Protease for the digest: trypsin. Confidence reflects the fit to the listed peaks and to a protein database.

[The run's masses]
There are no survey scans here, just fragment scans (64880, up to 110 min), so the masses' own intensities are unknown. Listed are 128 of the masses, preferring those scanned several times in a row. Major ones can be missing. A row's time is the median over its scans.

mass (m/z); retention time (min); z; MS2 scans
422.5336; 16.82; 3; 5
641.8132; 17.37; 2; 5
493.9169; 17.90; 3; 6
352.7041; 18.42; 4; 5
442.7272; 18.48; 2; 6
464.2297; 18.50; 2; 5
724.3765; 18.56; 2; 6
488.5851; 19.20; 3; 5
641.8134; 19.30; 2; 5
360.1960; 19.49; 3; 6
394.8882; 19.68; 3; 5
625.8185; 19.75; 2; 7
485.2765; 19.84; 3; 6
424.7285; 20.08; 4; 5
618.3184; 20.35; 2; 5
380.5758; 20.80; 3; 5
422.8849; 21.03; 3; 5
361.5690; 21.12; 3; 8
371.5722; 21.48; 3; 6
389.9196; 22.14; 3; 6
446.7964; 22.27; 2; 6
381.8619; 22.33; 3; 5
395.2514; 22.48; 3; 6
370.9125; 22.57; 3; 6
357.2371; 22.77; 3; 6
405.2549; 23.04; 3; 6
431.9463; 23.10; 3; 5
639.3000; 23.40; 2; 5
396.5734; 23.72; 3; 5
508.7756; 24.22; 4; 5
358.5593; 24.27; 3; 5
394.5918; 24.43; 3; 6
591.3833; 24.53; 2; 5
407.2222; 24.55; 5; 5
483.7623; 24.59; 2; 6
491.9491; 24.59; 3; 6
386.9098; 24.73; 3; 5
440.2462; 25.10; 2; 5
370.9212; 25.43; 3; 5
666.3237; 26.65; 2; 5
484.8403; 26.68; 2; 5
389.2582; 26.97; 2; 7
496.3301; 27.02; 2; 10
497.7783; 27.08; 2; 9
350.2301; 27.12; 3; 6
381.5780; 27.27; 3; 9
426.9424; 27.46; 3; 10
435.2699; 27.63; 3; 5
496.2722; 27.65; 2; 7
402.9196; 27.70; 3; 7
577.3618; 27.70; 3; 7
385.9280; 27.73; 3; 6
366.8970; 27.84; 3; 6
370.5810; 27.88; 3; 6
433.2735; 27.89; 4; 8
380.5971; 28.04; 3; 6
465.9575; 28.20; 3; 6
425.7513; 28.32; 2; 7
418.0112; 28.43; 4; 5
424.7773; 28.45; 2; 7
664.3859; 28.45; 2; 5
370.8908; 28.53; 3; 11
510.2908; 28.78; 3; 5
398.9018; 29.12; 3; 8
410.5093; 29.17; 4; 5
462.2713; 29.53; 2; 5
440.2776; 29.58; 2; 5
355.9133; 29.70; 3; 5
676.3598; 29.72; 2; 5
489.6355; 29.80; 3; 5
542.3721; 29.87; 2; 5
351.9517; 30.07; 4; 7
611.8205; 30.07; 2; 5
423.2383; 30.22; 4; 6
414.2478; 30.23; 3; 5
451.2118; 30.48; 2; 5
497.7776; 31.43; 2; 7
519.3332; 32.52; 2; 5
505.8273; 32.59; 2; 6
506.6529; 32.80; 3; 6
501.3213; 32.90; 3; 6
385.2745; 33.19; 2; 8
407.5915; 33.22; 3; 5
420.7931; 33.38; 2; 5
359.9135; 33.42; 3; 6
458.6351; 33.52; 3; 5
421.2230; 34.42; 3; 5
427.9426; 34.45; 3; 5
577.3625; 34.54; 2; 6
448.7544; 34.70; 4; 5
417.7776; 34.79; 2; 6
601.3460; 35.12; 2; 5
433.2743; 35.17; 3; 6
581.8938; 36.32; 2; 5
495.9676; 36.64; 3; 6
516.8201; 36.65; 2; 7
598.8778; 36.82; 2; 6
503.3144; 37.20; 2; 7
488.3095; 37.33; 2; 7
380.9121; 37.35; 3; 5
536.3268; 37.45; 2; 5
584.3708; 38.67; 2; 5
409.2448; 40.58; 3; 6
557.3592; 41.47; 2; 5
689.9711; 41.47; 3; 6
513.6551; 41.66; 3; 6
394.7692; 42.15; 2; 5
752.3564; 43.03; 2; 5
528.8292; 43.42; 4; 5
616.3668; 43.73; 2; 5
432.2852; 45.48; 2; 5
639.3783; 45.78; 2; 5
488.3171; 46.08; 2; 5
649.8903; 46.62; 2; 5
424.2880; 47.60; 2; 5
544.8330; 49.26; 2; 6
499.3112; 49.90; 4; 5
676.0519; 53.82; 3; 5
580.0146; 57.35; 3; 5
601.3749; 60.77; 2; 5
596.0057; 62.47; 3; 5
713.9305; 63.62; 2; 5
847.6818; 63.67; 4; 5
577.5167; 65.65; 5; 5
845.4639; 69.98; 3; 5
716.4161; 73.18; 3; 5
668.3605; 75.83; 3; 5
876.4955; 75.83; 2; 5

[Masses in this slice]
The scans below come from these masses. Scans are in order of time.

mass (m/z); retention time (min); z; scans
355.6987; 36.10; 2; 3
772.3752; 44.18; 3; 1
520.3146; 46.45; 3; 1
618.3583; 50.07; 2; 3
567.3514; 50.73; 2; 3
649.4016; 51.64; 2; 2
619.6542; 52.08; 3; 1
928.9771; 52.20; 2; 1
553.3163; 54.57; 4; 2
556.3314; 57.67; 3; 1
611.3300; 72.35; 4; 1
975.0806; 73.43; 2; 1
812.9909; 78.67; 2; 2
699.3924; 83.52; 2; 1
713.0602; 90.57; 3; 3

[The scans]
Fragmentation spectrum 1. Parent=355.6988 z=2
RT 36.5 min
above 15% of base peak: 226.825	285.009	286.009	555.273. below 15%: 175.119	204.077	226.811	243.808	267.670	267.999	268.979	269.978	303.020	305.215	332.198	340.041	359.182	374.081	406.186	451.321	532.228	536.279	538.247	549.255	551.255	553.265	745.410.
Peak identities: none
ID: unassigned

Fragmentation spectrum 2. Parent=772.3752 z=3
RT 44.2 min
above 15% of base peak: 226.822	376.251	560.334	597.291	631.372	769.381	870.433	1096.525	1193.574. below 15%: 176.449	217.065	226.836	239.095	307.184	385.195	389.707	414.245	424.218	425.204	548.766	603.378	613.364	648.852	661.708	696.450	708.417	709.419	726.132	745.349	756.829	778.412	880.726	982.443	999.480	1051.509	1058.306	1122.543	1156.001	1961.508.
Peak identities: 414.25 (y4+); 769.38 (y7+ +PEE); 385.20 (y7++); 870.43 (y8+ +T); 999.48 (y9+ +E); 1096.53 (y10+ +P); 548.77 (y10++); 1193.57 (y11+ +P); 597.29 (y11++); 376.25 (b1+ +(+304.21)-A); 560.33 (b3+ +PS); 631.37 (b4+ +A); 778.41 (b5+ +M(+15.99)); 1051.51 (b8+ +SAD); 1122.54 (b9+ +A); 982.44 (y9-NH3+); 613.36 (b4-H2O+); 603.38 (a4+); 425.20 (internal PPET)
ID: (+304.21)-APSAM(+15.99)SADAPPETPEEAAPR
Match probability: 99%

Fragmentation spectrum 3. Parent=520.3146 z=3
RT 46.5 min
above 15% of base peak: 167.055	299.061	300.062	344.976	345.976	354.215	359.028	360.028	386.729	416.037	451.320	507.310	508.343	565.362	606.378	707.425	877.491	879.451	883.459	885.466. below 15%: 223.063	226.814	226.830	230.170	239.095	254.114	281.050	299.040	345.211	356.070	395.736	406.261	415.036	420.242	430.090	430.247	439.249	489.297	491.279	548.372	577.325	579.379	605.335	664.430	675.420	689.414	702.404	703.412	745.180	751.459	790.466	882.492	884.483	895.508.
Peak identities: 451.32 (y1+ +K(+304.21)); 508.34 (y2+ +G); 565.36 (y3+ +G); 664.43 (y4+ +V); 751.46 (y5+ +S); 406.26 (b1+ +(+304.21)-T); 507.31 (b2+ +T); 606.38 (b3+ +V); 707.43 (b4+ +T); 895.51 (b6+ +TS); 489.30 (b2-H2O+); 689.41 (b4-H2O+); 790.47 (b5-H2O+); 877.49 (b6-H2O+)
ID: (+304.21)-TTVTTSVGGK(+304.21)
Match probability: 99%

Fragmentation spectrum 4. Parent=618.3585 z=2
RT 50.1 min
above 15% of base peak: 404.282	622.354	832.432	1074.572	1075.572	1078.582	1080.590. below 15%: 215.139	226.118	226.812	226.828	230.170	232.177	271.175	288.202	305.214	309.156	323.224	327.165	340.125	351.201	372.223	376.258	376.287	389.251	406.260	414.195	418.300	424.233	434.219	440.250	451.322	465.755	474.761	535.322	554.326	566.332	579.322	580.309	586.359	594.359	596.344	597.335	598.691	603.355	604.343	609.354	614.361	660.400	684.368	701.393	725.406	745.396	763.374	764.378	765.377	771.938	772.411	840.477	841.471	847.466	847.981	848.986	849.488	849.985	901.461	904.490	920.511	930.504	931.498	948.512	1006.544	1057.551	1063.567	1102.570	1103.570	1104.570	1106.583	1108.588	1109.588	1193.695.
Peak identities: 288.20 (y2+ +IR); 389.25 (y3+ +T); 614.36 (y5+ +PQ); 701.39 (y6+ +S); 351.20 (y6++); 832.43 (y7+ +M); 404.28 (b1+ +(+304.21)-V); 535.32 (b2+ +M); 622.35 (b3+ +S); 847.47 (b5+ +PQ); 948.51 (b6+ +T); 271.18 (y2-NH3+); 372.22 (y3-NH3+); 597.34 (y5-NH3+); 684.37 (y6-NH3+); 604.34 (b3-H2O+); 930.50 (b6-H2O+); 376.29 (a1+); 594.36 (a3+); 920.51 (a6+); 609.35 (p-H2O++); 309.16 (internal PQT-H2O); 327.17 (internal PQT); 414.20 (internal SPQT); 440.25 (internal PQTI); 305.21 (intact tag)
ID: (+304.21)-VMSPQTIR
Match probability: 99%

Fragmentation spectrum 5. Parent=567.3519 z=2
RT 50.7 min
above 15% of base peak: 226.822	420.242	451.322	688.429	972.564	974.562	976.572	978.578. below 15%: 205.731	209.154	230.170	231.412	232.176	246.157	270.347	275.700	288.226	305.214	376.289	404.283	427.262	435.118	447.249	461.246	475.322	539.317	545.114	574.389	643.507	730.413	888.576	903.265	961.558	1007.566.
Peak identities: 246.16 (y2+ +AR); 730.41 (y7+); 404.28 (b1+ +(+304.21)-V); 475.32 (b2+ +A); 574.39 (b3+ +V); 688.43 (b4+ +N); 376.29 (a1+); 305.21 (intact tag)
ID: (+304.21)-VAVNISAR
Match probability: 90%

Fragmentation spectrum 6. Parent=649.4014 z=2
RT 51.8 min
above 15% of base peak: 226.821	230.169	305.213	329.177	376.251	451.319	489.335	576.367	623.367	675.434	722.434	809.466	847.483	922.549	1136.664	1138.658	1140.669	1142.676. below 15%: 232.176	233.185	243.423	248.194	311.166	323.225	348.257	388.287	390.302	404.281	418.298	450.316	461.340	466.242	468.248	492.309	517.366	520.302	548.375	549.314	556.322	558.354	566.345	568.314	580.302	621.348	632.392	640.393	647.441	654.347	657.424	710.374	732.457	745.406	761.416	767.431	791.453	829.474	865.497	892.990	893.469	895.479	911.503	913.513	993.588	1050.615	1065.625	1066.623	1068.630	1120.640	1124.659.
Peak identities: 451.32 (y1+ +K(+304.21)); 566.35 (y2+ +D); 623.37 (y3+ +G); 722.43 (y4+ +V); 809.47 (y5+ +S); 922.55 (y6+ +I); 376.25 (b1+ +(+304.21)-A); 489.34 (b2+ +I); 576.37 (b3+ +S); 675.43 (b4+ +V); 732.46 (b5+ +G); 847.48 (b6+ +D); 549.31 (y2-NH3+); 791.45 (y5-H2O+); 558.35 (b3-H2O+); 657.42 (b4-H2O+); 829.47 (b6-H2O+); 348.26 (a1+); 461.34 (a2+); 548.38 (a3+); 647.44 (a4+); 640.39 (p-H2O++); 305.21 (intact tag)
ID: (+304.21)-AISVGDK(+304.21)
Match probability: 99%

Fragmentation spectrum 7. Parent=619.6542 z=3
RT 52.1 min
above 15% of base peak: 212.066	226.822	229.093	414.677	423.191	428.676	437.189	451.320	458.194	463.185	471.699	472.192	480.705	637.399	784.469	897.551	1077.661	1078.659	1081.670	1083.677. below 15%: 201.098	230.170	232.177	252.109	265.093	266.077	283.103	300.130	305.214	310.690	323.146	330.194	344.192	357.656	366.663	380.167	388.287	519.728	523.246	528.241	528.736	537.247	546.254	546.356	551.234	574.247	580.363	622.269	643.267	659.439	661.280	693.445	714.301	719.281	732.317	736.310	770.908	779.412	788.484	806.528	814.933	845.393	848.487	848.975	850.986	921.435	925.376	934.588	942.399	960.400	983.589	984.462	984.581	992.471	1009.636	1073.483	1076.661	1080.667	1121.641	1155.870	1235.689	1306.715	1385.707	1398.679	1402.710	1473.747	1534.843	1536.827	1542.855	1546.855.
Peak identities: 451.32 (y1+ +K(+304.21)); 637.40 (y2+ +W); 784.47 (y3+ +F); 897.55 (y4+ +L); 984.58 (y5+ +S); 1121.64 (y6+ +H); 1235.69 (y7+ +N); 1306.72 (y8+ +A); 779.41 (y11++ +GGH); 814.93 (y12++ +A); 229.09 (b2+ +NN); 300.13 (b3+ +A); 551.23 (b6+ +GGH); 622.27 (b7+ +A); 736.31 (b8+ +N); 437.19 (b9++ +H); 960.40 (b10+ +S); 480.71 (b10++); 1073.48 (b11+ +L); 537.25 (b11++); 310.69 (y2-NH3++); 770.91 (y11-NH3++); 212.07 (b2-NH3+); 283.10 (b3-NH3+); 719.28 (b8-NH3+); 428.68 (b9-NH3++); 942.40 (b10-H2O+); 471.70 (b10-H2O++); 472.19 (b10-NH3++); 528.24 (b11-H2O++); 528.74 (b11-NH3++); 201.10 (a2+); 252.11 (internal NH); 323.15 (internal HAN); 380.17 (internal GHAN); 305.21 (intact tag)
ID: NNAGGHANHSLFWK(+304.21)
Match probability: 99%

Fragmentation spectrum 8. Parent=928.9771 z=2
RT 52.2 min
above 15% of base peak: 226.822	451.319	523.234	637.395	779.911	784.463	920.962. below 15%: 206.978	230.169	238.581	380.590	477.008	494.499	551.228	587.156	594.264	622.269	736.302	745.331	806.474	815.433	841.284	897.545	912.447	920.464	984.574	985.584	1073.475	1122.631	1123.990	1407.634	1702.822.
The same neutral mass as scan 7, in a different charge state and at about the same time. Recurring here: that scan's b7+, b8+, b11+, y1+, y2+, y3+, y4+ and y5+.
Peak identities: 451.32 (y1+ +K(+304.21)); 637.40 (y2+ +W); 784.46 (y3+ +F); 897.55 (y4+ +L); 984.57 (y5+ +S); 551.23 (b6+); 622.27 (b7+ +A); 736.30 (b8+ +N); 1073.48 (b11+ +HSL); 523.23 (a6+); 920.46 (p-NH3++); 920.96 (p-NH3++ isotope)
ID: NNAGGHANHSLFWK(+304.21)
Match probability: 99%

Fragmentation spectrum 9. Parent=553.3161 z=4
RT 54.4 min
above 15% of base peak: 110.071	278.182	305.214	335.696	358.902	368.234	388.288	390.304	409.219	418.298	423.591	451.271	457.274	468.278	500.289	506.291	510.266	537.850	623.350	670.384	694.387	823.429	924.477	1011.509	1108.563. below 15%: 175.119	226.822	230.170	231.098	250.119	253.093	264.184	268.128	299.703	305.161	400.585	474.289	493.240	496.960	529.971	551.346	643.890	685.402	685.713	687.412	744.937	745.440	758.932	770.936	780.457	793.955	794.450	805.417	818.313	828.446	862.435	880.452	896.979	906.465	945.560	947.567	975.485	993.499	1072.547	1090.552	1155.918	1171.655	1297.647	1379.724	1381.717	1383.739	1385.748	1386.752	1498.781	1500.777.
Peak identities: 175.12 (y1+ +R); 409.22 (y3+ +SF); 510.27 (y4+ +T); 623.35 (y5+ +I); 694.39 (y6+ +A); 823.43 (y7+ +E); 924.48 (y8+ +T); 1011.51 (y9+ +S); 1108.56 (y10+ +P); 770.94 (y11++ +K(+304.21)); 828.45 (y12++ +D); 896.98 (y13++ +H); 418.30 (b1+ +(+304.21)-I); 278.18 (b2++ +H); 670.38 (b3+ +D); 335.70 (b3++); 368.23 (b4+++ +K(+304.21)); 400.59 (b5+++ +P); 643.89 (b6++ +S); 758.93 (b8++ +TE); 506.29 (b8+++); 794.45 (b9++ +A); 529.97 (b9+++); 305.16 (y2-NH3+); 493.24 (y4-NH3+); 805.42 (y7-H2O+); 906.47 (y8-H2O+); 993.50 (y9-H2O+); 1090.55 (y10-H2O+); 685.40 (b7-H2O++); 390.30 (a1+); 231.10 (internal TE); 253.09 (internal HD); 110.07 (imm H); 305.21 (intact tag)
ID: (+304.21)-IHDK(+304.21)PSTEAITSFR
Match probability: 99%

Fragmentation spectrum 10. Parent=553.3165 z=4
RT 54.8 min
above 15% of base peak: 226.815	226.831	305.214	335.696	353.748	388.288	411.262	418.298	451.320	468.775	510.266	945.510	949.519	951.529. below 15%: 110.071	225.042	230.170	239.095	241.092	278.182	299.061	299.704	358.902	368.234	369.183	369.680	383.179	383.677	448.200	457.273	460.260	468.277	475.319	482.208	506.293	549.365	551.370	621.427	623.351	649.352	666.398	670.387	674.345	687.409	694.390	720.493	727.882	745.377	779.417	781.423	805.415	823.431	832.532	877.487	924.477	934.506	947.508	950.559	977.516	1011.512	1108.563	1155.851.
Same precursor as scan 9 and at about the same time. Shared peaks include that scan's b8+++, y4+, y5+, y6+, y7+, y8+, y9+ and y10+.
Peak identities: 510.27 (y4+); 623.35 (y5+ +I); 694.39 (y6+ +A); 823.43 (y7+ +E); 924.48 (y8+ +T); 1011.51 (y9+ +S); 1108.56 (y10+ +P); 418.30 (b1+ +(+304.21)-I); 278.18 (b2++ +H); 670.39 (b3+ +D); 335.70 (b3++); 368.23 (b4+++ +K(+304.21)); 506.29 (b8+++); 805.42 (y7-H2O+); 110.07 (imm H); 305.21 (intact tag)
ID: (+304.21)-IHDK(+304.21)PSTEAITSFR
Match probability: 99%

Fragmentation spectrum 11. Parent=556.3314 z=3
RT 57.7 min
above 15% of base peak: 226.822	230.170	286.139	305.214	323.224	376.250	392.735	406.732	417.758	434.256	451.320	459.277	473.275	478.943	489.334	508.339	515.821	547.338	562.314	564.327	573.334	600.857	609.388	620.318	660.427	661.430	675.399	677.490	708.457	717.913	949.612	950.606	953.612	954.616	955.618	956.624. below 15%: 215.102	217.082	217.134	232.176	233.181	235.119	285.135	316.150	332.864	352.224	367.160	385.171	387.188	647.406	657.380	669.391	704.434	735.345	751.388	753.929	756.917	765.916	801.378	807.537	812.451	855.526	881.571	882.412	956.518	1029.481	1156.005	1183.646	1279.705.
Peak identities: 451.32 (y1+ +K(+304.21)); 508.34 (y2+ +G); 609.39 (y3+ +T); 708.46 (y4+ +V); 855.53 (y5+ +F); 562.31 (b2+ +(+304.21)-QE); 675.40 (b3+ +I); 812.45 (b4+ +H); 406.73 (b4++); 647.41 (a3+); 305.21 (intact tag)
ID: (+304.21)-QEIHFVTGK(+304.21)
Match probability: 95%

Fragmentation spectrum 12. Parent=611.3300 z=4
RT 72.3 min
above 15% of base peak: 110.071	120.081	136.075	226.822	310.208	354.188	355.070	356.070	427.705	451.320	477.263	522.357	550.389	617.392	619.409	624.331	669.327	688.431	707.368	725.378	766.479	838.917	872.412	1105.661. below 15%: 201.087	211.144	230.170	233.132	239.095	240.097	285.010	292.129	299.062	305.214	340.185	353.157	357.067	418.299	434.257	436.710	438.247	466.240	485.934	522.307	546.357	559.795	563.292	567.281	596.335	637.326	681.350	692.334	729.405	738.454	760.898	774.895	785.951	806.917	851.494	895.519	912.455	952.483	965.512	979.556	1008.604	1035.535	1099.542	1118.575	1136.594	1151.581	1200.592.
Peak identities: 451.32 (y1+ +K(+304.21)); 522.36 (y2+ +A); 619.41 (y3+ +P); 310.21 (y3++); 766.48 (y4+ +F); 895.52 (y5+ +E); 1008.60 (y6+ +I); 1105.66 (y7+ +P); 729.41 (y11++); 785.95 (y12++ +I); 477.26 (b2+ +(+304.21)-GD); 624.33 (b3+ +F); 725.38 (b4+ +T); 872.41 (b5+ +M(+15.99)); 1099.54 (b8+ +IGG); 1200.59 (b9+ +T); 669.33 (b10++ +H); 838.92 (b13++ +PIE); 912.46 (b14++ +F); 707.37 (b4-H2O+); 1136.59 (b9-CH4SO+); 596.34 (a3+); 211.14 (internal PI); 340.19 (internal PIE); 353.16 (internal GGTH); 110.07 (imm H); 120.08 (imm F); 305.21 (intact tag)
ID: (+304.21)-GDFTM(+15.99)IGGTHPIEFPAK(+304.21)
Match probability: 99%

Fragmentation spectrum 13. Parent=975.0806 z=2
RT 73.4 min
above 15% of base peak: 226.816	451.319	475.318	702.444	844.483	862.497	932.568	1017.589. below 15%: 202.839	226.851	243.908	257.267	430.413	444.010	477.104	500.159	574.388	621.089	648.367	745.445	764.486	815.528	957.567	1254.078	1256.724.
Peak identities: 451.32 (y1+ +K(+304.21)); 764.49 (y4+ +AIE); 932.57 (y6+ +PA); 475.32 (b2+ +(+304.21)-GL); 574.39 (b3+ +V); 702.44 (b4+ +Q); 815.53 (b5+ +I); 1017.59 (b7+ +SD); 1256.72 (b10+ +PAA)
ID: (+304.21)-GLVQISDPAAIEK(+304.21)
Match probability: 99%

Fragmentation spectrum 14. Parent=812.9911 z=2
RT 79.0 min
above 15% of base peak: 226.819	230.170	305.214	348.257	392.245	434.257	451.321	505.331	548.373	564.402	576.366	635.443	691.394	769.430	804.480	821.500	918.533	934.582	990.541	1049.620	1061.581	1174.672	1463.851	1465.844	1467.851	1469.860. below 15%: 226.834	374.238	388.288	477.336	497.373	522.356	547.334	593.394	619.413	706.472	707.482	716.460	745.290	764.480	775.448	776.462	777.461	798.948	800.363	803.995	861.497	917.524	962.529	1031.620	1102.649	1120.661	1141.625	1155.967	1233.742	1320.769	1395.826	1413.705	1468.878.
Peak identities: 451.32 (y1+ +K(+304.21)); 564.40 (y2+ +L); 635.44 (y3+ +A); 764.48 (y4+ +E); 821.50 (y5+ +G); 934.58 (y6+ +I); 1049.62 (y7+ +D); 1120.66 (y8+ +A); 1233.74 (y9+ +L); 392.25 (b1+ +(+304.21)-S); 505.33 (b2+ +L); 576.37 (b3+ +A); 691.39 (b4+ +D); 804.48 (b5+ +I); 861.50 (b6+ +G); 990.54 (b7+ +E); 1061.58 (b8+ +A); 1174.67 (b9+ +L); 1031.62 (y7-H2O+); 1102.65 (y8-H2O+); 477.34 (a2+); 548.37 (a3+); 804.00 (p-H2O++); 305.21 (intact tag)
ID: (+304.21)-SLADIGEALK(+304.21)
Match probability: 99%

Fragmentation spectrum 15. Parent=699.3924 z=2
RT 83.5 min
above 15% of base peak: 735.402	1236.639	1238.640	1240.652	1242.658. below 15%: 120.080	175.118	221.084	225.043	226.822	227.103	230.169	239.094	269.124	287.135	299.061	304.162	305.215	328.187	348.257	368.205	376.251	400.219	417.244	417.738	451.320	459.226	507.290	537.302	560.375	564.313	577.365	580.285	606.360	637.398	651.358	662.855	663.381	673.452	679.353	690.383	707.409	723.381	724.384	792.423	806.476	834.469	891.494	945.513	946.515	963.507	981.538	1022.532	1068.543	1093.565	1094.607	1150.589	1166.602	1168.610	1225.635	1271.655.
Peak identities: 175.12 (y1+ +R); 304.16 (y2+ +E); 417.24 (y3+ +L); 564.31 (y4+ +F); 663.38 (y5+ +V); 792.42 (y6+ +E); 891.49 (y7+ +V); 1022.53 (y8+ +M); 376.25 (b1+ +(+304.21)-A); 507.29 (b2+ +M); 606.36 (b3+ +V); 735.40 (b4+ +E); 834.47 (b5+ +V); 981.54 (b6+ +F); 287.14 (y2-NH3+); 400.22 (y3-NH3+); 348.26 (a1+); 707.41 (a4+); 806.48 (a5+); 690.38 (p-H2O++); 328.19 (internal VEV); 459.23 (internal MVEV); 120.08 (imm F); 305.22 (intact tag)
ID: (+304.21)-AMVEVFLER
Match probability: 99%

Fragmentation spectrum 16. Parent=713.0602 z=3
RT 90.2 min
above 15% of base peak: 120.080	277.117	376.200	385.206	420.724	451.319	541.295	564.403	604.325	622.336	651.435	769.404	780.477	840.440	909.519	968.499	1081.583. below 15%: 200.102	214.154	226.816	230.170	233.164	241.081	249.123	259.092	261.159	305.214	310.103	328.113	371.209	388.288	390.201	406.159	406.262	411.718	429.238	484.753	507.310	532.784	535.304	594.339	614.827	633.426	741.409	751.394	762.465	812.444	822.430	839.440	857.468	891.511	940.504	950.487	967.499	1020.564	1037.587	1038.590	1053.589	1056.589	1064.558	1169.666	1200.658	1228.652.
Peak identities: 451.32 (y1+ +K(+304.21)); 564.40 (y2+ +L); 651.44 (y3+ +S); 780.48 (y4+ +E); 909.52 (y5+ +E); 1056.59 (y6+ +F); 1169.67 (y7+ +L); 406.26 (b1+ +(+304.21)-T); 535.30 (b2+ +E); 622.34 (b3+ +S); 769.40 (b4+ +F); 840.44 (b5+ +A); 968.50 (b6+ +Q); 1081.58 (b7+ +L); 1228.65 (b8+ +F); 633.43 (y3-H2O+); 762.47 (y4-H2O+); 891.51 (y5-H2O+); 604.33 (b3-H2O+); 751.39 (b4-H2O+); 822.43 (b5-H2O+); 950.49 (b6-H2O+); 1064.56 (b7-NH3+); 507.31 (a2+); 594.34 (a3+); 741.41 (a4+); 812.44 (a5+); 940.50 (a6+); 1053.59 (a7+); 1200.66 (a8+); 200.10 (internal AQ); 233.16 (internal LF-CO); 241.08 (internal EE-H2O); 249.12 (internal FE-CO); 259.09 (internal EE); 261.16 (internal LF); 277.12 (internal FE); 390.20 (internal LFE); 406.16 (internal FEE); 120.08 (imm F); 305.21 (intact tag)
ID: (+304.21)-TESFAQLFEESLK(+304.21)
Match probability: 99%

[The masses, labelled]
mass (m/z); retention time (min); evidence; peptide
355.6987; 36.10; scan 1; unknown
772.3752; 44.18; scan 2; (+304.21)-APSAM(+15.99)SADAPPETPEEAAPR
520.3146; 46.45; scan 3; (+304.21)-TTVTTSVGGK(+304.21)
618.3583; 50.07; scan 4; (+304.21)-VMSPQTIR
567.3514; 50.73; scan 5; (+304.21)-VAVNISAR
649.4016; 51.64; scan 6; (+304.21)-AISVGDK(+304.21)
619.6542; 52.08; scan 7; NNAGGHANHSLFWK(+304.21)
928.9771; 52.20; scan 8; NNAGGHANHSLFWK(+304.21)
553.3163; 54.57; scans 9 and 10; (+304.21)-IHDK(+304.21)PSTEAITSFR
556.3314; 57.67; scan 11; (+304.21)-QEIHFVTGK(+304.21)
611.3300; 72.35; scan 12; (+304.21)-GDFTM(+15.99)IGGTHPIEFPAK(+304.21)
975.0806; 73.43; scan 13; (+304.21)-GLVQISDPAAIEK(+304.21)
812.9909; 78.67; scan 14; (+304.21)-SLADIGEALK(+304.21)
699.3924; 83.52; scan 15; (+304.21)-AMVEVFLER
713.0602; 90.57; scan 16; (+304.21)-TESFAQLFEESLK(+304.21)